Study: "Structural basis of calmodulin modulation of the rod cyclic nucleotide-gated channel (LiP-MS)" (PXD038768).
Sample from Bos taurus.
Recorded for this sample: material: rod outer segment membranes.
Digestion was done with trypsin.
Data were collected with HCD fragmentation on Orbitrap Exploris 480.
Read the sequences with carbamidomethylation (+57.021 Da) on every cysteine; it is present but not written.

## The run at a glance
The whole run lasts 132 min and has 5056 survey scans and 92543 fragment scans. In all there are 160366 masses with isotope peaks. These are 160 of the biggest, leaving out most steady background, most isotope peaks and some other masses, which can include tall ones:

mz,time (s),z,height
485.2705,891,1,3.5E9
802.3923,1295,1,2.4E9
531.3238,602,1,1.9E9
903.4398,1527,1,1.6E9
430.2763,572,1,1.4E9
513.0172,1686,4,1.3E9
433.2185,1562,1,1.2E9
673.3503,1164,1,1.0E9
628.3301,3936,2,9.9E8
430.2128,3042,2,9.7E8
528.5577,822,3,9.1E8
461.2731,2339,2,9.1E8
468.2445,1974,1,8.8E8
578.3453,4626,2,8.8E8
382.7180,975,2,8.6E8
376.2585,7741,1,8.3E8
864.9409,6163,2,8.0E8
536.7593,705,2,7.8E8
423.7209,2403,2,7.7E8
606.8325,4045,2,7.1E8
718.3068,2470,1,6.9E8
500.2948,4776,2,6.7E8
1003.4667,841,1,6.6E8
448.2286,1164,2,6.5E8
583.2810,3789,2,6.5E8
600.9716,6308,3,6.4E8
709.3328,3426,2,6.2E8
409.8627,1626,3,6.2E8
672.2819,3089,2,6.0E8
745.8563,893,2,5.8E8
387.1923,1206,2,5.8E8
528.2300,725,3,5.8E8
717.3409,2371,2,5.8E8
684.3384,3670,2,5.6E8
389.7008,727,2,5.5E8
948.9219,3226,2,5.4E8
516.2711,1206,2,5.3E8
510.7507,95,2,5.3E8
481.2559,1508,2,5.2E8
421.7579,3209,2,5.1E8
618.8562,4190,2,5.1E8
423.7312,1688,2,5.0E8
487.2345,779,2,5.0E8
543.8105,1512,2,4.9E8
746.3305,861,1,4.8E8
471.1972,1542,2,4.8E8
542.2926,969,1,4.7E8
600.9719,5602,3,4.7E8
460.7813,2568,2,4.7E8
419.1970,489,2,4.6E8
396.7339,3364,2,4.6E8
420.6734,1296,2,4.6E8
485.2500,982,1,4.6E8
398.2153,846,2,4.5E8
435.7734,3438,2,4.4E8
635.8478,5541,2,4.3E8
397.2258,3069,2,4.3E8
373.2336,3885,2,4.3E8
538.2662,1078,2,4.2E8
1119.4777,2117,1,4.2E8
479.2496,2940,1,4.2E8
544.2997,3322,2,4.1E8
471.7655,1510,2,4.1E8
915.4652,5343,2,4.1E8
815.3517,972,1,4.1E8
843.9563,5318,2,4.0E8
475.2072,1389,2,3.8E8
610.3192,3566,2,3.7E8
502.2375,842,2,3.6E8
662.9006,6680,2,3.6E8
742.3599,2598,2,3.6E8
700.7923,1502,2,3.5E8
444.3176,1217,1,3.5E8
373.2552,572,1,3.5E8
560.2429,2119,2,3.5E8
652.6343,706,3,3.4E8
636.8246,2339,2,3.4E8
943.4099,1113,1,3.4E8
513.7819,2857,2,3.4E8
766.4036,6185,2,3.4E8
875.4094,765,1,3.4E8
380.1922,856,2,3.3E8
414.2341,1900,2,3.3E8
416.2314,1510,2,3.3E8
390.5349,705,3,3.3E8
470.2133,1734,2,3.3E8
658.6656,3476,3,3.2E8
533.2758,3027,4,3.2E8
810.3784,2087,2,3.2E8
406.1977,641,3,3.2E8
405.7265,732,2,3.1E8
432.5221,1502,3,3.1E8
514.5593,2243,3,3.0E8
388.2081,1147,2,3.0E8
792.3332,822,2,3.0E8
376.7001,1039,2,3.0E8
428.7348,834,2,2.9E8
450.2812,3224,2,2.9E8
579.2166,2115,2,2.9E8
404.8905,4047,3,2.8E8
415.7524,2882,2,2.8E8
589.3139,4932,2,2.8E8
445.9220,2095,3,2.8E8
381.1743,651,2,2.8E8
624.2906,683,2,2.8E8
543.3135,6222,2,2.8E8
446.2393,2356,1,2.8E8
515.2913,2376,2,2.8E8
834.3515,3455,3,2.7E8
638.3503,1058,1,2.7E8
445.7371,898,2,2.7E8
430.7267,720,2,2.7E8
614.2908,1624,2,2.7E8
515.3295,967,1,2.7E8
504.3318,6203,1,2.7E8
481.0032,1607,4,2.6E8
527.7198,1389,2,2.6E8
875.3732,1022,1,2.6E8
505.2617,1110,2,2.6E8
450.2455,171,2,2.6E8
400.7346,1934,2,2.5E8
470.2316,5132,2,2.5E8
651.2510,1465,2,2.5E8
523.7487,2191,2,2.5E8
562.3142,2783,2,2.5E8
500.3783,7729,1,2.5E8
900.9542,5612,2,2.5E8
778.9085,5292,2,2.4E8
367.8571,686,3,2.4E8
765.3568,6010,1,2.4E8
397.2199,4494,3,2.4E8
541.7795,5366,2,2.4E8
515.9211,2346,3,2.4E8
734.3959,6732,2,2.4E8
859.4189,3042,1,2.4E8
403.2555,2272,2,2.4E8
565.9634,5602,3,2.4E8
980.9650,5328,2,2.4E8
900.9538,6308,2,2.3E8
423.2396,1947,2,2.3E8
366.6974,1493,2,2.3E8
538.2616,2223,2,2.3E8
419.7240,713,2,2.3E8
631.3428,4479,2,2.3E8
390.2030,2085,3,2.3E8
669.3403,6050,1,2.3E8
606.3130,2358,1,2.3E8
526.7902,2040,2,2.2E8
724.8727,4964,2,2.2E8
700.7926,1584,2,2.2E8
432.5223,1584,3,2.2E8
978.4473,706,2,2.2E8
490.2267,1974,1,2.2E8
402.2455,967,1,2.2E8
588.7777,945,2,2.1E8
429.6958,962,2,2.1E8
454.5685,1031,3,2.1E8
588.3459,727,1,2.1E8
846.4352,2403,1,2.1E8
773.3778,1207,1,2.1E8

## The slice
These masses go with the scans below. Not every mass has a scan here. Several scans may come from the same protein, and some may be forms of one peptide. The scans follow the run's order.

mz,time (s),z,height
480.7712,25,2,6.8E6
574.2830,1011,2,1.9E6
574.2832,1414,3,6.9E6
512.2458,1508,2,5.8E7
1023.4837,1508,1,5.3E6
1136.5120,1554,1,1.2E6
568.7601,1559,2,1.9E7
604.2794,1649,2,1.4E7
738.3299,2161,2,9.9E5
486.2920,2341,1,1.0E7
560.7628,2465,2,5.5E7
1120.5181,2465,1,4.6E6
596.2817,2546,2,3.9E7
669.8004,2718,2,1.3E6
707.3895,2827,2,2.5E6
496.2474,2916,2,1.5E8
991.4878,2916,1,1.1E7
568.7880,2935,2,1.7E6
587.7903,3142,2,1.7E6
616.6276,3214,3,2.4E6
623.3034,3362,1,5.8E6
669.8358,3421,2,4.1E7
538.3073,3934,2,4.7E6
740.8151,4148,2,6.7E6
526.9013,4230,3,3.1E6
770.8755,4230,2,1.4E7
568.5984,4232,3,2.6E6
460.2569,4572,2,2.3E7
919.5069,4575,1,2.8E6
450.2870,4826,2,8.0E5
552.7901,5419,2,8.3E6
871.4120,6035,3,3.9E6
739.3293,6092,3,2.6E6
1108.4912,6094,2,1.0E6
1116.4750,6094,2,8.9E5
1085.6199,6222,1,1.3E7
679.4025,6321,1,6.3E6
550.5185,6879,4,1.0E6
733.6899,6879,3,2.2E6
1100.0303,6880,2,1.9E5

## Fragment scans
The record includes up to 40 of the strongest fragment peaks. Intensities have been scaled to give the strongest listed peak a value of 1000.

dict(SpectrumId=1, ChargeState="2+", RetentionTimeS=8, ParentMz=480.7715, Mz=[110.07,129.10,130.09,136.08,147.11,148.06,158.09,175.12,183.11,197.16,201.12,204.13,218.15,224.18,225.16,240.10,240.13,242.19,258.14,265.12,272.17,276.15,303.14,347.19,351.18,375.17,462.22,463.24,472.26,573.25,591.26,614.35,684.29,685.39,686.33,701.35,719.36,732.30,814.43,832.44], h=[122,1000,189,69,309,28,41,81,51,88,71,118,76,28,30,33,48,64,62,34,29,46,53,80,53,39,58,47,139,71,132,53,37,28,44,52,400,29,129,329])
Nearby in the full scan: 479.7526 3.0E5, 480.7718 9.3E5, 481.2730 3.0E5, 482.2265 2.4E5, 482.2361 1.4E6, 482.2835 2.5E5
Peak assignments: 147.11 is y1+; 276.15 is y2+; 347.19 is y3+; 462.22 is y4+; 591.26 is y5+; 719.36 is y6+; 832.44 is y7+; 242.19 is b2+; 614.35 is b5+; 685.39 is b6+; 814.43 is b7+; 129.10 is y1-H2O+; 130.09 is y1-NH3+; 258.14 is y2-H2O+; 573.25 is y5-H2O+; 701.35 is y6-H2O+; 351.18 is y6-H2O++; 224.18 is b2-H2O+; 225.16 is b2-NH3+; 472.26 is precursor-NH3++
Rank 1: KLKEDAEK (99%)
Source protein: Guanine nucleotide-binding protein G(t) subunit alpha-1 (GNAT1, P04695)

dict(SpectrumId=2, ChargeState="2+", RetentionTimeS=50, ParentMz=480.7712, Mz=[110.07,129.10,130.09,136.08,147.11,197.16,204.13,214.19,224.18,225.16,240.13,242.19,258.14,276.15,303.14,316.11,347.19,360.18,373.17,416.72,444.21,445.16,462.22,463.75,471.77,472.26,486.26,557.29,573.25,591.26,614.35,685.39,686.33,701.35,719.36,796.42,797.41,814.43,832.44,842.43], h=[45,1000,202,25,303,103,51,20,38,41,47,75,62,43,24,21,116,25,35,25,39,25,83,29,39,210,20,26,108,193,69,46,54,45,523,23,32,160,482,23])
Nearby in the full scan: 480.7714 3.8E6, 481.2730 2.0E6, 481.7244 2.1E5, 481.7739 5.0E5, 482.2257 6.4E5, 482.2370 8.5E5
The same precursor as scan 1. The peaks in common include scan 1's b7+, y1+, y2+, y3+, y4+, y5+, y6+ and y7+.
Peak assignments: 147.11 is y1+; 276.15 is y2+; 347.19 is y3+; 462.22 is y4+; 591.26 is y5+; 719.36 is y6+; 360.18 is y6++; 832.44 is y7+; 416.72 is y7++; 242.19 is b2+; 614.35 is b5+; 685.39 is b6+; 814.43 is b7+; 129.10 is y1-H2O+; 130.09 is y1-NH3+; 258.14 is y2-H2O+; 444.21 is y4-H2O+; 573.25 is y5-H2O+; 701.35 is y6-H2O+; 224.18 is b2-H2O+; 225.16 is b2-NH3+; 796.42 is b7-H2O+; 797.41 is b7-NH3+; 214.19 is a2+; 471.77 is precursor-H2O++; 472.26 is precursor-NH3++; 316.11 is internal EDA; 373.17 is internal KED; 445.16 is internal EDAE; 486.26 is internal LKED
Rank 1: KLKEDAEK (99%)
Source protein: Guanine nucleotide-binding protein G(t) subunit alpha-1 (GNAT1, P04695)

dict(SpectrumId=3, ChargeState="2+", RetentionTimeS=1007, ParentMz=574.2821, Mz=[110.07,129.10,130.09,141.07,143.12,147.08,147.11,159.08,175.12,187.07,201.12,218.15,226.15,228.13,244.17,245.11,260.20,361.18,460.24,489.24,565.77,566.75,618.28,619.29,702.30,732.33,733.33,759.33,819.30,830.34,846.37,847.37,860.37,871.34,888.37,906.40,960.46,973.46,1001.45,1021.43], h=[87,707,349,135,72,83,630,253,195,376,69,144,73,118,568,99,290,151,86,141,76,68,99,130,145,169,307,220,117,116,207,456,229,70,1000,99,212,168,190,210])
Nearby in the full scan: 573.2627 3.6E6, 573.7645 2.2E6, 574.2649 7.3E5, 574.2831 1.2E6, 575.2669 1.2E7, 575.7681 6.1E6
Peak assignments: 147.11 is y1+; 260.20 is y2+; 702.30 is b6+; 759.33 is b7+; 888.37 is b8+; 1001.45 is b9+; 129.10 is y1-H2O+; 130.09 is y1-NH3+; 871.34 is b8-NH3+; 860.37 is a8+; 973.46 is a9+; 565.77 is precursor-NH3++
Rank 1: RSEAEEGEIK (90%)
Source protein: Erythrocyte membrane protein band 4.1 like 1 (EPB41L1, A0A3Q1MGI4)

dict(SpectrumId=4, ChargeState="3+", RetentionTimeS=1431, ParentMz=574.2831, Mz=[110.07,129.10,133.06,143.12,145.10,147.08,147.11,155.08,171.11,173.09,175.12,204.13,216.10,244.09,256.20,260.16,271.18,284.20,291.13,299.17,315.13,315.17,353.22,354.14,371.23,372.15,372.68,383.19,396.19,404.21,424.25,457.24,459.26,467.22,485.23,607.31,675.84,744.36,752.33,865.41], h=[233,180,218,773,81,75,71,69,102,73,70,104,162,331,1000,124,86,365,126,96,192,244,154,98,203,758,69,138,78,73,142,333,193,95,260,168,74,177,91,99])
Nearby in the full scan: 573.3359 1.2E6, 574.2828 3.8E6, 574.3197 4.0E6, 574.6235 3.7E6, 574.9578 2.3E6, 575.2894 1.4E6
Peak assignments: 175.12 is y1+; 271.18 is y2-NH3+
Rank 1: GAAAMIPGPQTVATEIR and a calcium ion in place of two protons (+37.947 Da), position not fixed by the fragments (20%); alternatively EGPRGEKGDPGSPGPAGR (5%)
More than one peptide fits the precursor and some of the fragments.
Source protein: Erythrocyte membrane protein band 4.1 like 1 (EPB41L1, A0A3Q1MGI4), if the peptide is right

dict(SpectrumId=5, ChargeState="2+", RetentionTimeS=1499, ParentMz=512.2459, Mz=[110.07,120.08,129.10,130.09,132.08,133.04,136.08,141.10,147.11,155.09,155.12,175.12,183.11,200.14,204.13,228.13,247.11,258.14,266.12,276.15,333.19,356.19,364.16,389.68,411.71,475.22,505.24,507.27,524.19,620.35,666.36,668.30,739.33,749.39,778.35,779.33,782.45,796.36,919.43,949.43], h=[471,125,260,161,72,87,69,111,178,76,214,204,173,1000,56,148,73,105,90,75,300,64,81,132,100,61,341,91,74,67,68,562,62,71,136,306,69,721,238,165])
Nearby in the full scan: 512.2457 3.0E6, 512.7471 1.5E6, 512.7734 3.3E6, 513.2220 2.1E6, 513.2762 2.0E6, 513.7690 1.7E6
Peak assignments: 175.12 is y1+; 333.19 is y3+; 505.24 is y5+; 668.30 is y6+; 796.36 is y7+; 228.13 is b2+; 356.19 is b3+; 779.33 is y7-NH3+; 389.68 is y7-H2O++; 200.14 is a2+; 136.08 is imm. Y
Rank 1: NIQYGDSAR (99%)
Source protein: Guanine nucleotide-binding protein G(t) subunit alpha-1 (GNAT1, P04695)

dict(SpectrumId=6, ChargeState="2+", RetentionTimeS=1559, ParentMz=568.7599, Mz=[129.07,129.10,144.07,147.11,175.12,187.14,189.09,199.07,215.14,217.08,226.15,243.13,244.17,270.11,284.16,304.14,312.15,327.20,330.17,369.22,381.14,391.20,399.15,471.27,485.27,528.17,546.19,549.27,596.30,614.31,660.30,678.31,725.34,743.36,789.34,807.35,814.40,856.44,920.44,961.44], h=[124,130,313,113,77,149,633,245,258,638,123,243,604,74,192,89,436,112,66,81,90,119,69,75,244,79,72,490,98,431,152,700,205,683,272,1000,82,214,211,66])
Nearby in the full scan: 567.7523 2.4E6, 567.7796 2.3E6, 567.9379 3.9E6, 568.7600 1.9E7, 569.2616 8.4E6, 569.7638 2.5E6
Peak assignments: 147.11 is y1+; 244.17 is y2+; 391.20 is y3+; 549.27 is y5+; 678.31 is y6+; 807.35 is y7+; 920.44 is y8+; 217.08 is b2+; 330.17 is b3+; 129.10 is y1-H2O+; 226.15 is y2-H2O+; 327.20 is y3-CH4SO+; 485.27 is y5-CH4SO+; 614.31 is y6-CH4SO+; 660.30 is y6-H2O+; 743.36 is y7-CH4SO+; 789.34 is y7-H2O+; 856.44 is y8-CH4SO+; 199.07 is b2-H2O+; 312.15 is b3-H2O+; 189.09 is a2+; 187.14 is internal TI-CO; 215.14 is internal TI; 243.13 is internal IE
Rank 1: DTIEEGTM(+15.99)PK (99%)
Source protein: Guanine nucleotide-binding protein G(t) subunit alpha-1 (GNAT1, P04695)

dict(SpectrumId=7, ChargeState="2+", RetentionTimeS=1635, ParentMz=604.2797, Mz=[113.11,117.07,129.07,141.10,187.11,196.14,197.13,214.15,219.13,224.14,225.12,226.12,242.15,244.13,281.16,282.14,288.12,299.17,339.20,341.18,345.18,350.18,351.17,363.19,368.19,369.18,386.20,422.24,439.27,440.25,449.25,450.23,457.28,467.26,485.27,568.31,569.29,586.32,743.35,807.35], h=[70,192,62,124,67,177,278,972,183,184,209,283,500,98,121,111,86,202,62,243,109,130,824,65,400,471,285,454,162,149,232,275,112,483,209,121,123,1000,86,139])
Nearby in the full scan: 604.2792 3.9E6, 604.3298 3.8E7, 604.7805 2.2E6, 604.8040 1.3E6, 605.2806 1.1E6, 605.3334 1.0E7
Peak assignments: 807.35 is y7+; 288.12 is b3+; 485.27 is y5-CH4SO+; 743.35 is y7-CH4SO+
Rank 1: ADTIEEGTM(+15.99)PK (30%)
Source protein: Guanine nucleotide-binding protein G(t) subunit alpha-1 (GNAT1, P04695), if the peptide is right

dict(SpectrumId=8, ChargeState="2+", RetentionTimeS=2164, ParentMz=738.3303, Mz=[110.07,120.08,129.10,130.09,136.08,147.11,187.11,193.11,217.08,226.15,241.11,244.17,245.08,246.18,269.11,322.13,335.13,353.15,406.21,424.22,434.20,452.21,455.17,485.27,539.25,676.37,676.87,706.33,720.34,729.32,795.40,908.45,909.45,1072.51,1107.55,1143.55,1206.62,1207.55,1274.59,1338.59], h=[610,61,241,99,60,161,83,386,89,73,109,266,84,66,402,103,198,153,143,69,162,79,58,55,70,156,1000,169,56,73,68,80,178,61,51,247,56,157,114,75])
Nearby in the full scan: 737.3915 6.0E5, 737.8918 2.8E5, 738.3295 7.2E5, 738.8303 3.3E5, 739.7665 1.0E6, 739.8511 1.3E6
Peak assignments: 147.11 is y1+; 244.17 is y2+; 1207.55 is y11+; 1338.59 is y12+; 269.11 is b2+; 455.17 is b4+; 129.10 is y1-H2O+; 130.09 is y1-NH3+; 226.15 is y2-H2O+; 485.27 is y5-CH4SO+; 452.21 is y8-NH3++; 1072.51 is y10-CH4SO+; 1143.55 is y11-CH4SO+; 1274.59 is y12-CH4SO+; 322.13 is b3-H2O+; 241.11 is a2+; 706.33 is precursor-CH4SO++; 729.32 is precursor-H2O++; 110.07 is imm. H
Rank 1: HMADTIEEGTM(+15.99)PK (90%)
Source protein: Guanine nucleotide-binding protein G(t) subunit alpha-1 (GNAT1, P04695)

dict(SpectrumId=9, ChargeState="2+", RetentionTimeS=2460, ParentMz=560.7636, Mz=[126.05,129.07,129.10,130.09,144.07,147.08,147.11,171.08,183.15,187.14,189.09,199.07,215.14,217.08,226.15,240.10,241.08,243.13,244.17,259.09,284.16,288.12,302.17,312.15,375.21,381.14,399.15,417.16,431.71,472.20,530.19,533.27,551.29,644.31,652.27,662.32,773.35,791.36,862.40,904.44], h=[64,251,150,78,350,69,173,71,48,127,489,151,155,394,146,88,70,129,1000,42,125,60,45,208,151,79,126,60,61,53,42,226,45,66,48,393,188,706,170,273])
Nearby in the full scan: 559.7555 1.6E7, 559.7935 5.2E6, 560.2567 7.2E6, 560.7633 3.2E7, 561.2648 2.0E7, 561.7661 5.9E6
Relative to scan 6, the neutral mass is about 15.99 Da lighter. Recurring here: scan 6's b2+, y1+ and y2+. Moved by the same mass: scan 6's y3+ to 375.21, y5+ to 533.27, y6+ to 662.32, y7+ to 791.36, y8+ to 904.44.
Peak assignments: 147.11 is y1+; 244.17 is y2+; 375.21 is y3+; 533.27 is y5+; 662.32 is y6+; 791.36 is y7+; 904.44 is y8+; 217.08 is b2+; 129.10 is y1-H2O+; 130.09 is y1-NH3+; 226.15 is y2-H2O+; 644.31 is y6-H2O+; 773.35 is y7-H2O+; 199.07 is b2-H2O+; 312.15 is b3-H2O+; 189.09 is a2+; 302.17 is a3+; 187.14 is internal TI-CO; 215.14 is internal TI; 241.08 is internal EE-H2O; 243.13 is internal IE; 259.09 is internal EE; 288.12 is internal EGT; 417.16 is internal EEGT
Rank 1: DTIEEGTMPK (99%)
Source protein: Guanine nucleotide-binding protein G(t) subunit alpha-1 (GNAT1, P04695)

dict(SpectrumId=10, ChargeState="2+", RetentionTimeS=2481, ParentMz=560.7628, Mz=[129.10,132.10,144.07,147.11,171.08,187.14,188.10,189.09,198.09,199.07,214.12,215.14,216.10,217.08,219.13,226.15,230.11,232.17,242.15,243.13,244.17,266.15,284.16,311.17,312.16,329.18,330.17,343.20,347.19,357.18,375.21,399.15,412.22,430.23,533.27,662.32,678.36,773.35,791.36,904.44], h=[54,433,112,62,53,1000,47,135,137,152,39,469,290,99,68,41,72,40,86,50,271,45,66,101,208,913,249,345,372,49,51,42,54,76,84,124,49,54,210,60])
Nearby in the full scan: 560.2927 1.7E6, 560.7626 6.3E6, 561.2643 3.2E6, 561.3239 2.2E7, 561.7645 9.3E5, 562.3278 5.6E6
Same precursor as scan 9 and at about the same time. Recurring here: that scan's b2+, y1+, y2+, y3+, y5+, y6+, y7+ and y8+.
Peak assignments: 147.11 is y1+; 244.17 is y2+; 375.21 is y3+; 533.27 is y5+; 662.32 is y6+; 791.36 is y7+; 904.44 is y8+; 217.08 is b2+; 330.17 is b3+; 129.10 is y1-H2O+; 226.15 is y2-H2O+; 773.35 is y7-H2O+; 199.07 is b2-H2O+; 312.16 is b3-H2O+; 189.09 is a2+
Rank 1: DTIEEGTMPK (99%)
Source protein: Guanine nucleotide-binding protein G(t) subunit alpha-1 (GNAT1, P04695)

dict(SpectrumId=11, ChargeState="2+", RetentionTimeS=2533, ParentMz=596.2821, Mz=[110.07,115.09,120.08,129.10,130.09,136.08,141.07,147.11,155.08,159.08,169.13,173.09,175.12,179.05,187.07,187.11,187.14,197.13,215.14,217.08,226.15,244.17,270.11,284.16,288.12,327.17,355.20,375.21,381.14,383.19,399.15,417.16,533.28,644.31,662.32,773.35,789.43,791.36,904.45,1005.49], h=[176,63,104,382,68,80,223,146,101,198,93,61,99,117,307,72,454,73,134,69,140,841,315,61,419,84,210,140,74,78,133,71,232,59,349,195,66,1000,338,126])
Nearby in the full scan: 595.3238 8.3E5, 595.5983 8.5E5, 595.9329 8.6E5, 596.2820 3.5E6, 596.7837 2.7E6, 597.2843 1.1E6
Against scan 9, the neutral mass is about 71.04 Da heavier. Shared peaks include scan 9's y1+, y2+, y3+, y5+, y6+, y7+ and y8+. Moved by the same mass: scan 9's b2+ to 288.12 (b3+ here).
Peak assignments: 147.11 is y1+; 244.17 is y2+; 375.21 is y3+; 533.28 is y5+; 662.32 is y6+; 791.36 is y7+; 904.45 is y8+; 1005.49 is y9+; 187.07 is b2+; 288.12 is b3+; 129.10 is y1-H2O+; 130.09 is y1-NH3+; 226.15 is y2-H2O+; 644.31 is y6-H2O+; 773.35 is y7-H2O+; 270.11 is b3-H2O+; 383.19 is b4-H2O+; 159.08 is a2+; 187.14 is internal TI-CO; 197.13 is internal TI-H2O; 215.14 is internal TI; 217.08 is internal DT; 417.16 is internal EEGT
Rank 1: ADTIEEGTMPK (99%)
Source protein: Guanine nucleotide-binding protein G(t) subunit alpha-1 (GNAT1, P04695)

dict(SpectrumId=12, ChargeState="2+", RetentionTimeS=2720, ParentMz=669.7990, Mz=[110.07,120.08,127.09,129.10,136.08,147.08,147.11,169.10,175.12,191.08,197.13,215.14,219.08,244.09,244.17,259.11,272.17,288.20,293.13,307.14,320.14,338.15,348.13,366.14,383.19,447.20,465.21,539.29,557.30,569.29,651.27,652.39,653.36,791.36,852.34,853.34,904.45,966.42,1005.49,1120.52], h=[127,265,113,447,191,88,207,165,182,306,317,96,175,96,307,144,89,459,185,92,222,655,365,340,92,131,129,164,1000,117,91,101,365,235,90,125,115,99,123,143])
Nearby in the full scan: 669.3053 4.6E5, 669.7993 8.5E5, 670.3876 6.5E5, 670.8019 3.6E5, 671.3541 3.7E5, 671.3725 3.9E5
Relative to scan 11, the neutral mass is about 147.03 Da heavier. Shared peaks include scan 11's y1+, y2+, y7+, y8+ and y9+.
Peak assignments: 147.11 is y1+; 244.17 is y2+; 791.36 is y7+; 904.45 is y8+; 1005.49 is y9+; 1120.52 is y10+; 219.08 is b2+; 129.10 is y1-H2O+; 191.08 is a2+
Rank 1: M(+15.99)ADTIEEGTMPK (99%)
Source protein: Guanine nucleotide-binding protein G(t) subunit alpha-1 (GNAT1, P04695)

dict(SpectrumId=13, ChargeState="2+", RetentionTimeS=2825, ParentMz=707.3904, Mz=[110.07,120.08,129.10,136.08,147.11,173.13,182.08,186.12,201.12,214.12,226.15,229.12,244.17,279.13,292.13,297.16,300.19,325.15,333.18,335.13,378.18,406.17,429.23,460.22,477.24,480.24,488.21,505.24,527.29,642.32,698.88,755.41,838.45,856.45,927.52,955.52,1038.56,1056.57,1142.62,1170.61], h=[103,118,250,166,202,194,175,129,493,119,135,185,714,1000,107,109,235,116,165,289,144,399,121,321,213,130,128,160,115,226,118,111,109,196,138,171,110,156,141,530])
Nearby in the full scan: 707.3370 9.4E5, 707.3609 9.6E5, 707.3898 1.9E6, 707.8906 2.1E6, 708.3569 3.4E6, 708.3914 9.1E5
Peak assignments: 147.11 is y1+; 244.17 is y2+; 527.29 is b5+; 642.32 is b6+; 755.41 is b7+; 856.45 is b8+; 955.52 is b9+; 1056.57 is b10+; 1170.61 is b11+; 129.10 is y1-H2O+; 838.45 is b8-H2O+; 1038.56 is b10-H2O+; 927.52 is a9+; 1142.62 is a11+; 698.88 is precursor-NH3++
Rank 1: QIVADDLTVTNPK (90%)
Source protein: Enolase 1 (ENO1, P00924, Saccharomyces cerevisiae), a common contaminant

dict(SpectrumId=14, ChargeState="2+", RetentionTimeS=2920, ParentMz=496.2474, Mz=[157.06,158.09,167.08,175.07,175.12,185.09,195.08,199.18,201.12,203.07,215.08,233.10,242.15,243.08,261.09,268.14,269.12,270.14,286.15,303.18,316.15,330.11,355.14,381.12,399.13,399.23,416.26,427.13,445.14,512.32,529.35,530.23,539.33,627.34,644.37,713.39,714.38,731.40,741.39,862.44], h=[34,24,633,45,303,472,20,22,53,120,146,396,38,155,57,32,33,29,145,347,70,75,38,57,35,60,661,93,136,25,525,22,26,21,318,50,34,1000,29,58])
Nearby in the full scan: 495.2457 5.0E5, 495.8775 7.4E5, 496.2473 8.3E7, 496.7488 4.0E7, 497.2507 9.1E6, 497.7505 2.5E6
Peak assignments: 175.12 is y1+; 303.18 is y2+; 416.26 is y3+; 529.35 is y4+; 644.37 is y5+; 731.40 is y6+; 862.44 is y7+; 261.09 is b2+; 158.09 is y1-NH3+; 286.15 is y2-NH3+; 399.23 is y3-NH3+; 512.32 is y4-NH3+; 627.34 is y5-NH3+; 713.39 is y6-H2O+; 714.38 is y6-NH3+; 243.08 is b2-H2O+; 330.11 is b3-H2O+; 445.14 is b4-H2O+; 233.10 is a2+; 175.07 is internal SD-CO; 203.07 is internal SD; 242.15 is internal IQ; 316.15 is internal SDI
Rank 1: EMSDIIQR (99%)
Source protein: Guanine nucleotide-binding protein G(t) subunit alpha-1 (GNAT1, P04695)

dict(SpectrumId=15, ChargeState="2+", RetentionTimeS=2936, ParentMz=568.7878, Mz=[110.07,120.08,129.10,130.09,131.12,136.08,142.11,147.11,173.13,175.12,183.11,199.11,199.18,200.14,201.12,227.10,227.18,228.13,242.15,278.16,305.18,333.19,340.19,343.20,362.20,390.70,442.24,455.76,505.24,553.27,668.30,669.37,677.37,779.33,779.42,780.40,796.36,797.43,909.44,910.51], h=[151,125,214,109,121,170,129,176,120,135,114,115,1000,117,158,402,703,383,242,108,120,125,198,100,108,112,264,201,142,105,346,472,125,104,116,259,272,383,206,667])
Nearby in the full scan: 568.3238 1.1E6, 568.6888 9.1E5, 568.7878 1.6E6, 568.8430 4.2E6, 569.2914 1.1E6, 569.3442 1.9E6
Against scan 5, this peptide measures about 113.08 Da heavier. Shared peaks include scan 5's y1+, y3+, y5+, y6+ and y7+.
Peak assignments: 175.12 is y1+; 333.19 is y3+; 505.24 is y5+; 668.30 is y6+; 796.36 is y7+; 909.44 is y8+; 228.13 is b2+; 779.33 is y7-NH3+; 200.14 is a2+; 136.08 is imm. Y
Rank 1: LNIQYGDSAR (99%)
Source protein: Guanine nucleotide-binding protein G(t) subunit alpha-1 (GNAT1, P04695)

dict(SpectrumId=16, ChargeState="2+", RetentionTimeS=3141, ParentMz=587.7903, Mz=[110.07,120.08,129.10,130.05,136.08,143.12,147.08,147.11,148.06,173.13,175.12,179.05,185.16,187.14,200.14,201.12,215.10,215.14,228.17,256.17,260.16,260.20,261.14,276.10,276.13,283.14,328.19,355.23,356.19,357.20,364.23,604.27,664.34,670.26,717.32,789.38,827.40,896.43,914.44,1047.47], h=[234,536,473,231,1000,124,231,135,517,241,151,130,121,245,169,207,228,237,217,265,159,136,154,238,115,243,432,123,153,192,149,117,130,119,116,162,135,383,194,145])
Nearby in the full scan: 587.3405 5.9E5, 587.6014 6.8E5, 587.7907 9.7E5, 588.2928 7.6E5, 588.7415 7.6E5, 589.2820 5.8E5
Peak assignments: 148.06 is y1+; 261.14 is y2+; 364.23 is b3+; 664.34 is b6+; 827.40 is b7+; 914.44 is b8+; 130.05 is y1-H2O+; 896.43 is b8-H2O+; 110.07 is imm. H; 136.08 is imm. Y
Rank 1: IIHQDGYSLE (99%)
Source protein: Guanine nucleotide-binding protein G(t) subunit alpha-1 (GNAT1, P04695)

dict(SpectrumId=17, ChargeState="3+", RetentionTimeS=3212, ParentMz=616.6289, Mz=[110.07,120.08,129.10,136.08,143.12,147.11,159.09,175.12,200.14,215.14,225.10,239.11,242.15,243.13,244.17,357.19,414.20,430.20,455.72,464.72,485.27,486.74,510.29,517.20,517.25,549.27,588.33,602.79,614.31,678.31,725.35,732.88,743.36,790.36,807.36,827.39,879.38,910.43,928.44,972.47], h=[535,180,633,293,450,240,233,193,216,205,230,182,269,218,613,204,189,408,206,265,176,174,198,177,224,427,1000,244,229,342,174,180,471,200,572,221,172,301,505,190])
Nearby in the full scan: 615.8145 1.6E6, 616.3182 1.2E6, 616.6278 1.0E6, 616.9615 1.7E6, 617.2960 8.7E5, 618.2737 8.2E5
Compared with scan 8, this peptide measures about 372.22 Da heavier. Recurring here: that scan's y1+ and y2+. Moved by the same mass: scan 8's b4+ to 827.39 (b7+ here).
Peak assignments: 147.11 is y1+; 244.17 is y2+; 549.27 is y5+; 678.31 is y6+; 807.36 is y7+; 510.29 is b4+; 827.39 is b7+; 414.20 is b7++; 928.44 is b8+; 464.72 is b8++; 129.10 is y1-H2O+; 485.27 is y5-CH4SO+; 614.31 is y6-CH4SO+; 743.36 is y7-CH4SO+; 910.43 is b8-H2O+; 455.72 is b8-H2O++; 110.07 is imm. H
Rank 1: KLMHMADTIEEGTM(+15.99)PK (99%)
Source protein: Guanine nucleotide-binding protein G(t) subunit alpha-1 (GNAT1, P04695)

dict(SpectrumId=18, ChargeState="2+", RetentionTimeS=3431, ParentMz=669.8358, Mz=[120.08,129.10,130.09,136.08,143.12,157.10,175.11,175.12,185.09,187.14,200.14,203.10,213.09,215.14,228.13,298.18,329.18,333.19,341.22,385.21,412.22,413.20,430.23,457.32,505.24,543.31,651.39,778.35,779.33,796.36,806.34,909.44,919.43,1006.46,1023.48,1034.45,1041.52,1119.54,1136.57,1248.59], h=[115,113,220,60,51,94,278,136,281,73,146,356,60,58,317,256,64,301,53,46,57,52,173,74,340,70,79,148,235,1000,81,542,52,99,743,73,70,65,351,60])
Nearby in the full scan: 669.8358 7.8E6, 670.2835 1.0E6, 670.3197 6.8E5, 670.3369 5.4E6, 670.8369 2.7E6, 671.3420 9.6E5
Relative to scan 15, this peptide measures about 202.10 Da heavier. Recurring here: scan 15's y1+, y3+, y5+, y7+ and y8+. Shifted by that mass: that scan's b2+ to 430.23 (b4+ here).
Peak assignments: 175.12 is y1+; 333.19 is y3+; 505.24 is y5+; 796.36 is y7+; 909.44 is y8+; 1023.48 is y9+; 1136.57 is y10+; 203.10 is b2+; 430.23 is b4+; 543.31 is b5+; 778.35 is y7-H2O+; 779.33 is y7-NH3+; 1006.46 is y9-NH3+; 1119.54 is y10-NH3+; 185.09 is b2-H2O+; 298.18 is b3-H2O+; 412.22 is b4-H2O+; 413.20 is b4-NH3+; 175.11 is a2+; 187.14 is internal TL-CO; 200.14 is internal LN-CO; 215.14 is internal TL; 228.13 is internal LN; 329.18 is internal TLN; 341.22 is internal LNI; 136.08 is imm. Y
Rank 1: TTLNIQYGDSAR (99%)
Source protein: Guanine nucleotide-binding protein G(t) subunit alpha-1 (GNAT1, P04695)

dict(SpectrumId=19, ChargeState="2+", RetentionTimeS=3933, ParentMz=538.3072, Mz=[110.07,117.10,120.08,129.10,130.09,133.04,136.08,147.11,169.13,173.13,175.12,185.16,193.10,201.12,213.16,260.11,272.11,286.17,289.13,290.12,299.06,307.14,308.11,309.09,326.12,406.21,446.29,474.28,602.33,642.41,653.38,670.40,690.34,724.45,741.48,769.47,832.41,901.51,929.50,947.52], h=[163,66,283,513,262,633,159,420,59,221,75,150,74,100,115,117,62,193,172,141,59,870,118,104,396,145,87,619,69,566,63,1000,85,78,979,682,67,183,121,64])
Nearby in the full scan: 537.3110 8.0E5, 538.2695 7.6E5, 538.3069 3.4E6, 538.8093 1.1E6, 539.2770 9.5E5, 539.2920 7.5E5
Peak assignments: 147.11 is y1+; 307.14 is y2+; 406.21 is y3+; 602.33 is y5+; 474.28 is b4+; 286.17 is b5++; 670.40 is b6+; 769.47 is b7+; 929.50 is b8+; 129.10 is y1-H2O+; 130.09 is y1-NH3+; 289.13 is y2-H2O+; 290.12 is y2-NH3+; 653.38 is b6-NH3+; 446.29 is a4+; 642.41 is a6+; 741.48 is a7+; 901.51 is a8+; 260.11 is internal VC; 120.08 is imm. F; 133.04 is imm. C(cam)
Rank 1: RGIFPVVCK (99%)
Source protein: Pyruvate kinase (PKM2, Q3ZC87)

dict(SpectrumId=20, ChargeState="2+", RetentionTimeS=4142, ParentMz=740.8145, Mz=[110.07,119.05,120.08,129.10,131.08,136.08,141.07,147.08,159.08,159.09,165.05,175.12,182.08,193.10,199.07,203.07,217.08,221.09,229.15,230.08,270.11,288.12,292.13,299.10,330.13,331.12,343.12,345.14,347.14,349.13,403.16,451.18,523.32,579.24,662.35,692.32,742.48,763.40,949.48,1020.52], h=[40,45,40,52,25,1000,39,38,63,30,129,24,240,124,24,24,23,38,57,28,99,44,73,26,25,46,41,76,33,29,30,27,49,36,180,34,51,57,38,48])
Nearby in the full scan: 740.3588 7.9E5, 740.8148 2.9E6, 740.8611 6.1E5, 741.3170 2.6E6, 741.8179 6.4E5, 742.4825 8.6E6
Peak assignments: 182.08 is y1+; 345.14 is y2+; 159.08 is b2+; 288.12 is b3+; 451.18 is b4+; 579.24 is b5+; 692.32 is b6+; 141.07 is b2-H2O+; 270.11 is b3-H2O+; 131.08 is a2+; 193.10 is internal GY-CO; 199.07 is internal SE-H2O; 203.07 is internal DS; 217.08 is internal SE; 221.09 is internal GY; 230.08 is internal ND; 292.13 is internal YQ; 331.12 is internal DSAG; 136.08 is imm. Y
Rank 1: ASEYQLNDSAGYY (99%)
Source protein: Guanine nucleotide-binding protein G(t) subunit alpha-1 (GNAT1, P04695)

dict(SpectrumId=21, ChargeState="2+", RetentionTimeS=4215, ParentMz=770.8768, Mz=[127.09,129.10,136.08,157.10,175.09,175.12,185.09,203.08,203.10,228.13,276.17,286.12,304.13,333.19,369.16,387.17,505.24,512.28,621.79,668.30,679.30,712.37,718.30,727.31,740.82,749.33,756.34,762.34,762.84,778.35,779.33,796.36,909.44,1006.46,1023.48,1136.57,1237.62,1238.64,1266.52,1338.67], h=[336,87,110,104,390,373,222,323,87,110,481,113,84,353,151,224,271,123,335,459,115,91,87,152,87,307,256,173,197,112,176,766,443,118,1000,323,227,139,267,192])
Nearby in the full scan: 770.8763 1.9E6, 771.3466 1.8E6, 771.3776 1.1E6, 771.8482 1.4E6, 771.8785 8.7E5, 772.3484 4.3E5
Against scan 18, this peptide measures about 202.08 Da heavier. Shared peaks include scan 18's y1+, y3+, y5+, y7+, y8+, y9+ and y10+.
Peak assignments: 175.12 is y1+; 333.19 is y3+; 505.24 is y5+; 668.30 is y6+; 796.36 is y7+; 909.44 is y8+; 1023.48 is y9+; 1136.57 is y10+; 1237.62 is y11+; 1338.67 is y12+; 203.08 is b2+; 304.13 is b3+; 778.35 is y7-H2O+; 779.33 is y7-NH3+; 1006.46 is y9-NH3+; 286.12 is b3-H2O+; 387.17 is b4-H2O+; 175.09 is a2+; 185.09 is internal TT-H2O; 203.10 is internal TT; 228.13 is internal LN; 136.08 is imm. Y
Rank 1: AMTTLNIQYGDSAR (99%)
Source protein: Guanine nucleotide-binding protein G(t) subunit alpha-1 (GNAT1, P04695)

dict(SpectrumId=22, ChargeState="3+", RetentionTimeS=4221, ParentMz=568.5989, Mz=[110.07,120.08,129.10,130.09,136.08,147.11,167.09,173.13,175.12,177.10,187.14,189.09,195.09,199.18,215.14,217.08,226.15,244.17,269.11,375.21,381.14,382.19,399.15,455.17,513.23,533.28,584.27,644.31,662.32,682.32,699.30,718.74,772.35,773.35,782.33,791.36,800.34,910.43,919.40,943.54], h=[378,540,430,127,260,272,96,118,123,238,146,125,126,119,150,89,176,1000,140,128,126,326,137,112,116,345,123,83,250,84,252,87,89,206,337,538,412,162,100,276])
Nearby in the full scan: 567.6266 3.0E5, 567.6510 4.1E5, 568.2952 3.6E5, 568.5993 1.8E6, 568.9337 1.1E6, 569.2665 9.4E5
Against scan 11, the neutral mass is about 512.23 Da heavier. The peaks in common include that scan's y1+, y2+, y3+, y5+, y6+ and y7+. Shifted by that mass: that scan's b2+ to 699.30 (b6+ here), b3+ to 800.34 (b7+ here).
Peak assignments: 147.11 is y1+; 244.17 is y2+; 375.21 is y3+; 533.28 is y5+; 662.32 is y6+; 791.36 is y7+; 382.19 is b3+; 513.23 is b4+; 584.27 is b5+; 699.30 is b6+; 800.34 is b7+; 129.10 is y1-H2O+; 130.09 is y1-NH3+; 226.15 is y2-H2O+; 644.31 is y6-H2O+; 773.35 is y7-H2O+; 782.33 is b7-H2O+; 772.35 is a7+; 187.14 is internal TI-CO; 189.09 is internal DT-CO; 215.14 is internal TI; 217.08 is internal DT; 269.11 is internal MH; 110.07 is imm. H
Rank 1: LMHMADTIEEGTMPK (99%)
Source protein: Guanine nucleotide-binding protein G(t) subunit alpha-1 (GNAT1, P04695)

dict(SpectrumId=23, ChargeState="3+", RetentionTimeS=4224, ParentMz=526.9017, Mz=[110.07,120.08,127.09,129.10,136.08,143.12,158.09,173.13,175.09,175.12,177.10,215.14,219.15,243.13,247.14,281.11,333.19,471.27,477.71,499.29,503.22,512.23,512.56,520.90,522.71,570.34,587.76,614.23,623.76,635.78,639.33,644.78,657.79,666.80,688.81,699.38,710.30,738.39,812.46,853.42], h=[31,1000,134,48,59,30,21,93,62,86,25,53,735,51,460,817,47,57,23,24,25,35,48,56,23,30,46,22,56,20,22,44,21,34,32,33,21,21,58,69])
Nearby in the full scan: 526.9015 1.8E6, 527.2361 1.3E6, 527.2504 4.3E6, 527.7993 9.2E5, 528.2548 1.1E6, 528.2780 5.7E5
Peak assignments: none made
Rank 1: not identified

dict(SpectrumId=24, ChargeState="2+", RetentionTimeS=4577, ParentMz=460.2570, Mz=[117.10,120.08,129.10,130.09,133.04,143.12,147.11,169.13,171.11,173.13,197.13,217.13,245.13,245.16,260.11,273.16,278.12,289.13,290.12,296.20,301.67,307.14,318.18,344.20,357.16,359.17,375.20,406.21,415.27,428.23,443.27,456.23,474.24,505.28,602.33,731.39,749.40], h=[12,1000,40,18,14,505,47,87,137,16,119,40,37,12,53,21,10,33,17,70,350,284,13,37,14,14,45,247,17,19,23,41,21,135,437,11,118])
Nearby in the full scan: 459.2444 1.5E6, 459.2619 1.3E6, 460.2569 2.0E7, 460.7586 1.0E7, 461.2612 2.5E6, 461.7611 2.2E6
Relative to scan 19, the neutral mass is about 156.10 Da lighter. Recurring here: scan 19's y1+, y2+, y3+ and y5+. Moved by the same mass: scan 19's b4+ to 318.18 (b3+ here).
Peak assignments: 147.11 is y1+; 307.14 is y2+; 406.21 is y3+; 505.28 is y4+; 602.33 is y5+; 301.67 is y5++; 749.40 is y6+; 375.20 is y6++; 171.11 is b2+; 318.18 is b3+; 129.10 is y1-H2O+; 130.09 is y1-NH3+; 289.13 is y2-H2O+; 290.12 is y2-NH3+; 143.12 is a2+; 169.13 is internal PV-CO; 197.13 is internal PV; 217.13 is internal FP-CO; 245.13 is internal FP; 260.11 is internal VC; 296.20 is internal PVV; 344.20 is internal FPV; 359.17 is internal VVC; 443.27 is internal FPVV; 456.23 is internal PVVC; 120.08 is imm. F; 133.04 is imm. C(cam)
Rank 1: GIFPVVCK (99%)
Source protein: Pyruvate kinase (PKM2, Q3ZC87)

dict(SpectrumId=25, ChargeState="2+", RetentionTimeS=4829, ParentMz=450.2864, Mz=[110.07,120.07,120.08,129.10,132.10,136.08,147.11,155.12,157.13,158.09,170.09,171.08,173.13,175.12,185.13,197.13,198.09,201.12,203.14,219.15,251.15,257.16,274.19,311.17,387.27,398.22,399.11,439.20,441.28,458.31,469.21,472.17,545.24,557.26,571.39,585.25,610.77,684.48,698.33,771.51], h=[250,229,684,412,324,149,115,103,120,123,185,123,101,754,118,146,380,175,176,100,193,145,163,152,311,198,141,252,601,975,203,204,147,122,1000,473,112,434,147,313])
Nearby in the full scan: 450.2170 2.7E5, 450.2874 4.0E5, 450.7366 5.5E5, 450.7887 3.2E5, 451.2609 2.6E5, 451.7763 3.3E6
Peak assignments: 175.12 is y1+; 274.19 is y2+; 387.27 is y3+; 458.31 is y4+; 571.39 is y5+; 684.48 is y6+; 771.51 is y7+; 158.09 is y1-NH3+; 257.16 is y2-NH3+; 198.09 is b2-H2O+; 311.17 is b3-H2O+; 441.28 is precursor-H2O++; 157.13 is internal LA-CO; 173.13 is internal SI-CO; 185.13 is internal LA; 201.12 is internal SI
Rank 1: QSILAIVR (99%)
Source protein: Guanine nucleotide-binding protein G(t) subunit alpha-1 (GNAT1, P04695)

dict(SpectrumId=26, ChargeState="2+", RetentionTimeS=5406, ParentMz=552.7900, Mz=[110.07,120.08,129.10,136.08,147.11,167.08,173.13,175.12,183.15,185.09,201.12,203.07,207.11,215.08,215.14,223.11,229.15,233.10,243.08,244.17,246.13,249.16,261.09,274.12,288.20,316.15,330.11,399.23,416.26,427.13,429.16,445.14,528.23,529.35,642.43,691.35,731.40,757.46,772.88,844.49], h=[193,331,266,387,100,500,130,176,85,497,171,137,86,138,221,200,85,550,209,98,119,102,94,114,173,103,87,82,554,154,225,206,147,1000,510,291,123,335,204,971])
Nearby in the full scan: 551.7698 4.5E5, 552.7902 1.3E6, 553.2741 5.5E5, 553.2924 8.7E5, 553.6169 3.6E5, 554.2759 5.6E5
Relative to scan 14, this peptide measures about 113.09 Da heavier. Shared peaks include that scan's b2+. Shifted by that mass: that scan's y1+ to 288.20 (y2+ here), y2+ to 416.26 (y3+ here), y3+ to 529.35 (y4+ here), y4+ to 642.43 (y5+ here), y5+ to 757.46 (y6+ here).
Peak assignments: 288.20 is y2+; 416.26 is y3+; 529.35 is y4+; 642.43 is y5+; 757.46 is y6+; 844.49 is y7+; 261.09 is b2+; 399.23 is y3-NH3+; 243.08 is b2-H2O+; 330.11 is b3-H2O+; 445.14 is b4-H2O+; 233.10 is a2+; 203.07 is internal SD; 316.15 is internal SDI
Rank 1: EMSDIIQRL (99%)
Source protein: Guanine nucleotide-binding protein G(t) subunit alpha-1 (GNAT1, P04695)

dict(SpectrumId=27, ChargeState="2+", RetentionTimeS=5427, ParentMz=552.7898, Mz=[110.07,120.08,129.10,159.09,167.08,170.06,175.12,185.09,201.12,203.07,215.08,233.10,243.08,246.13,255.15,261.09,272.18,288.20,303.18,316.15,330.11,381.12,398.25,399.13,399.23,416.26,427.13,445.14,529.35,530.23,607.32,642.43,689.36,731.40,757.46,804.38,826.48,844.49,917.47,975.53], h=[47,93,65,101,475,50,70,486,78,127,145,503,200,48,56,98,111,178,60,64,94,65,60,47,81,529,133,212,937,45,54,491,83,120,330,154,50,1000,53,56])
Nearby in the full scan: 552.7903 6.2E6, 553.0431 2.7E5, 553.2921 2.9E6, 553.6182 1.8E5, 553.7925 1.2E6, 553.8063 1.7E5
The same precursor as scan 26 and at about the same time. The peaks in common include scan 26's b2+, y2+, y3+, y4+, y5+, y6+ and y7+.
Peak assignments: 288.20 is y2+; 416.26 is y3+; 529.35 is y4+; 642.43 is y5+; 757.46 is y6+; 844.49 is y7+; 975.53 is y8+; 261.09 is b2+; 398.25 is y3-H2O+; 399.23 is y3-NH3+; 826.48 is y7-H2O+; 243.08 is b2-H2O+; 330.11 is b3-H2O+; 445.14 is b4-H2O+; 233.10 is a2+; 203.07 is internal SD; 316.15 is internal SDI
Rank 1: EMSDIIQRL (99%)
Source protein: Guanine nucleotide-binding protein G(t) subunit alpha-1 (GNAT1, P04695)

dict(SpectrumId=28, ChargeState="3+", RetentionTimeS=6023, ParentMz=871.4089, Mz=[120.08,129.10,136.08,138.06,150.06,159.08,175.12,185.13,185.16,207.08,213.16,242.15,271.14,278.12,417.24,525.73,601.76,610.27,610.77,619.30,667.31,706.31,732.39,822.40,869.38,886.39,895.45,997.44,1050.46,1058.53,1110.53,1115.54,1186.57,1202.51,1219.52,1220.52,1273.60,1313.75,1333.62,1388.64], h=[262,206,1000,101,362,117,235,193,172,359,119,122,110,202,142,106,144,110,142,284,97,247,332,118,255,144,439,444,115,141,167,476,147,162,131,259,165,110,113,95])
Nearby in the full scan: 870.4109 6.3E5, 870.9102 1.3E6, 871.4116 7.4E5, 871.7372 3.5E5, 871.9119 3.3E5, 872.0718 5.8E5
Peak assignments: 175.12 is y1+; 417.24 is y3+; 619.30 is y5+; 732.39 is y6+; 895.45 is y7+; 1058.53 is y8+; 1115.54 is y9+; 1186.57 is y10+; 1273.60 is y11+; 1388.64 is y12+; 706.31 is b6+; 869.38 is b7+; 997.44 is b8+; 1110.53 is b9+; 159.08 is internal AS; 242.15 is internal QL; 120.08 is imm. F; 136.08 is imm. Y
Rank 1: FDRASEYQLNDSAGYYLSDLER (90%)
Source protein: Guanine nucleotide-binding protein G(t) subunit alpha-1 (GNAT1, P04695)

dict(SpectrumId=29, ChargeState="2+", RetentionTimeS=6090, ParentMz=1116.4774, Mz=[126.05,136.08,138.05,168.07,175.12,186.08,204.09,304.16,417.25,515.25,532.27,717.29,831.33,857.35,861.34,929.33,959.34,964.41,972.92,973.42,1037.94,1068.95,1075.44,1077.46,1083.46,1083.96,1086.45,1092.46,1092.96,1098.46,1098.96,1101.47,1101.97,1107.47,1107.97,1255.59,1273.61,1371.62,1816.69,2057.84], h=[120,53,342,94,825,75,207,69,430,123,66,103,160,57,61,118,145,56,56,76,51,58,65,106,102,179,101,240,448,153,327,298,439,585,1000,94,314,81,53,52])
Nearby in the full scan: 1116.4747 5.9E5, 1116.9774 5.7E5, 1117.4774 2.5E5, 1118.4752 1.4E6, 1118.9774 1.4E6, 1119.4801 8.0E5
Peak assignments: 175.12 is y1+; 304.16 is y2+; 417.25 is y3+; 532.27 is y4+; 1273.61 is y11+; 2057.84 is b18+; 515.25 is y4-NH3+; 1255.59 is y11-H2O+; 1371.62 is y12-NH3+; 1107.47 is precursor-H2O++; 1107.97 is precursor-NH3++; 136.08 is imm. Y
Rank 1: ASEYQLNDSAGYYLSDLER, carrying a potassium ion in place of a proton (+37.956 Da) at an undetermined site (40%)
Source protein: Guanine nucleotide-binding protein G(t) subunit alpha-1 (GNAT1, P04695), if the peptide is right

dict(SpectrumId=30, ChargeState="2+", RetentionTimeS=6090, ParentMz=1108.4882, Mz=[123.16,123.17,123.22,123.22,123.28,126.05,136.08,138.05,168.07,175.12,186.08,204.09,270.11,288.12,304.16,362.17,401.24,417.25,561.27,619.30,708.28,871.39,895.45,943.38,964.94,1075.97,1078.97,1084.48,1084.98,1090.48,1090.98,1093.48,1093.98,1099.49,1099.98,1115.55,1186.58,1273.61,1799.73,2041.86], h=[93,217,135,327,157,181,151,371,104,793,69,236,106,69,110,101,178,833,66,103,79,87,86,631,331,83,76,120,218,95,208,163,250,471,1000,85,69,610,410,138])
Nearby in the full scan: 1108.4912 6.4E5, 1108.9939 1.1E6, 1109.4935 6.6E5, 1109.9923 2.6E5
Compared with scan 28, the neutral mass is about 396.24 Da lighter. Shared peaks include scan 28's y1+, y3+, y5+, y7+, y9+, y10+ and y11+.
Peak assignments: 175.12 is y1+; 304.16 is y2+; 417.25 is y3+; 619.30 is y5+; 895.45 is y7+; 1115.55 is y9+; 1186.58 is y10+; 1273.61 is y11+; 964.94 is y16++; 288.12 is b3+; 943.38 is b8+; 1799.73 is b16+; 2041.86 is b18+; 270.11 is b3-H2O+; 1099.49 is precursor-H2O++; 1099.98 is precursor-NH3++; 136.08 is imm. Y
Rank 1: ASEYQLNDSAGYYLSDLER with a sodium ion in place of a proton (+21.982 Da) (unlocalised) (90%)
Source protein: Guanine nucleotide-binding protein G(t) subunit alpha-1 (GNAT1, P04695)

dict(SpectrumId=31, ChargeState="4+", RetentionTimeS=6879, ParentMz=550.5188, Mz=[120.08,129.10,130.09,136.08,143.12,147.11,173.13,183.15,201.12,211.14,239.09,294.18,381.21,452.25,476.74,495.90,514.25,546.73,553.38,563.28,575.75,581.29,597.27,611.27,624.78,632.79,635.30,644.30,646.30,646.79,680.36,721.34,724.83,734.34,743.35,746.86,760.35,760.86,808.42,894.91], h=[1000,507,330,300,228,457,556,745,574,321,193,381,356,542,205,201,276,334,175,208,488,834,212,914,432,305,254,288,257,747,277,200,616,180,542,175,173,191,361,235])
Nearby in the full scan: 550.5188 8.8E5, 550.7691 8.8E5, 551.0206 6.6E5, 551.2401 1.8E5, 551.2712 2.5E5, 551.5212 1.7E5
Peak assignments: 147.11 is y1+; 294.18 is y2+; 381.21 is y3+; 452.25 is y4+; 581.29 is y5+; 680.36 is y6+; 808.42 is y8+; 644.30 is y13++; 743.35 is y15++; 894.91 is y18++; 201.12 is b2+; 129.10 is y1-H2O+; 130.09 is y1-NH3+; 563.28 is y5-H2O+; 635.30 is y13-H2O++; 734.34 is y15-H2O++; 173.13 is a2+; 183.15 is internal PI-CO; 211.14 is internal PI; 514.25 is internal PITSD; 120.08 is imm. F
Rank 1: LSPITSDPTEAAAVGAVEASFK, carrying a calcium ion in place of two protons (+37.947 Da) at an undetermined site (90%)
Source protein: Pyruvate kinase (PKM2, Q3ZC87)

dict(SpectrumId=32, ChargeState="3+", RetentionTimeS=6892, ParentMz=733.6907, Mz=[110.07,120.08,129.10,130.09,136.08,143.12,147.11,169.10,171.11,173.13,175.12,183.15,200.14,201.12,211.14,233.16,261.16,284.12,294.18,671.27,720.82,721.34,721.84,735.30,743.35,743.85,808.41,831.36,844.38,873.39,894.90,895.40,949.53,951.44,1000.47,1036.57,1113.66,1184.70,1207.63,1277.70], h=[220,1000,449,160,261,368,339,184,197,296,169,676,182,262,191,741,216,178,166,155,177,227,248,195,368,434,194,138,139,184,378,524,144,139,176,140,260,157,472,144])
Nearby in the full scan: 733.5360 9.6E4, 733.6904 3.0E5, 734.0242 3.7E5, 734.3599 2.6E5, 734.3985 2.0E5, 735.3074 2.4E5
Peak assignments: 147.11 is y1+; 294.18 is y2+; 808.41 is y8+; 743.35 is y15++; 844.38 is y17++; 894.90 is y18++; 951.44 is y19++; 201.12 is b2+; 129.10 is y1-H2O+; 130.09 is y1-NH3+; 173.13 is a2+; 120.08 is imm. F; 743.85 is y15++ isotope; 895.40 is y18++ isotope
Rank 1: LSPITSDPTEAAAVGAVEASFK with a potassium ion in place of a proton (+37.956 Da); the site is not settled (40%)
Source protein: Pyruvate kinase (PKM2, Q3ZC87), if the peptide is right

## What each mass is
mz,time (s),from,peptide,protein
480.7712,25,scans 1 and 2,KLKEDAEK,GNAT1
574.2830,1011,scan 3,RSEAEEGEIK,EPB41L1
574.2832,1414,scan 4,"GAAAMIPGPQTVATEIR plus a calcium ion in place of two protons (+37.947 Da), site not determined (only a guess)","EPB41L1, if the peptide is right"
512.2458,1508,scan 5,NIQYGDSAR,GNAT1
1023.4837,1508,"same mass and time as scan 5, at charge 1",NIQYGDSAR,GNAT1
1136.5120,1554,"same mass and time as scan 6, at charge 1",DTIEEGTM(+15.99)PK,GNAT1
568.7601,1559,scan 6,DTIEEGTM(+15.99)PK,GNAT1
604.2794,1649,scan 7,ADTIEEGTM(+15.99)PK (only a guess),"GNAT1, if the peptide is right"
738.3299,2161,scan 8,HMADTIEEGTM(+15.99)PK,GNAT1
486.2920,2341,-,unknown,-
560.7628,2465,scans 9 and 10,DTIEEGTMPK,GNAT1
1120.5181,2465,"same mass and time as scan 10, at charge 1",DTIEEGTMPK,GNAT1
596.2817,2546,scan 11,ADTIEEGTMPK,GNAT1
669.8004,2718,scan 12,M(+15.99)ADTIEEGTMPK,GNAT1
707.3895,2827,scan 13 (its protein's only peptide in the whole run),QIVADDLTVTNPK,"ENO1 of Saccharomyces cerevisiae, a contaminant (rests on one peptide)"
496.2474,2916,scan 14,EMSDIIQR,GNAT1
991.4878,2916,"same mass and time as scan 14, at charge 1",EMSDIIQR,GNAT1
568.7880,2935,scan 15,LNIQYGDSAR,GNAT1
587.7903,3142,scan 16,IIHQDGYSLE,GNAT1
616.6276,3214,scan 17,KLMHMADTIEEGTM(+15.99)PK,GNAT1
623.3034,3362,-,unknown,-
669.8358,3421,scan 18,TTLNIQYGDSAR,GNAT1
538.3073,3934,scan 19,RGIFPVVCK,PKM2
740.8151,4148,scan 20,ASEYQLNDSAGYY,GNAT1
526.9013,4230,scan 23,unknown,-
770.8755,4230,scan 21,AMTTLNIQYGDSAR,GNAT1
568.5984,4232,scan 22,LMHMADTIEEGTMPK,GNAT1
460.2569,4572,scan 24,GIFPVVCK,PKM2
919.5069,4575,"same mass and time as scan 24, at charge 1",GIFPVVCK,PKM2
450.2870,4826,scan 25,QSILAIVR,GNAT1
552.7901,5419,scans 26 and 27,EMSDIIQRL,GNAT1
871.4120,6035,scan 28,FDRASEYQLNDSAGYYLSDLER,GNAT1
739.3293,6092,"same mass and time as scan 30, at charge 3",ASEYQLNDSAGYYLSDLER with a sodium ion in place of a proton (+21.982 Da); the site is not settled,GNAT1
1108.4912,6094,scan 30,"ASEYQLNDSAGYYLSDLER, carrying a sodium ion in place of a proton (+21.982 Da) at an undetermined site",GNAT1
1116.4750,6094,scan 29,ASEYQLNDSAGYYLSDLER with a potassium ion in place of a proton (+37.956 Da); the site is not settled (only a guess),"GNAT1, if the peptide is right"
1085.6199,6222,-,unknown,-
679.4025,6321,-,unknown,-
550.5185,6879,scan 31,LSPITSDPTEAAAVGAVEASFK + a calcium ion in place of two protons (+37.947 Da) (site open),PKM2
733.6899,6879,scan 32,"LSPITSDPTEAAAVGAVEASFK, carrying a potassium ion in place of a proton (+37.956 Da) at an undetermined site (only a guess)","PKM2, if the peptide is right"
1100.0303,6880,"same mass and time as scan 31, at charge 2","LSPITSDPTEAAAVGAVEASFK, carrying a calcium ion in place of two protons (+37.947 Da) at an undetermined site",PKM2

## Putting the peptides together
- Scans 1, 2, 5, 6, 8, 9, 10, 11, 12, 14, 15, 16, 17, 18, 20, 21, 22, 25, 26, 27, 28 and 30: 18 peptides of Guanine nucleotide-binding protein G(t) subunit alpha-1 (GNAT1, P04695). These scans cover residues 18-25, 51-60, 75-96, 102-126 and 136-157 of its 350 residues. Scans 7 and 29 may belong here too.
- Scans 19, 24 and 31: 3 peptides of Pyruvate kinase (PKM2, Q3ZC87). These scans cover residues 435-456 and 501-509 of its 565 residues. Scan 32 may belong here too.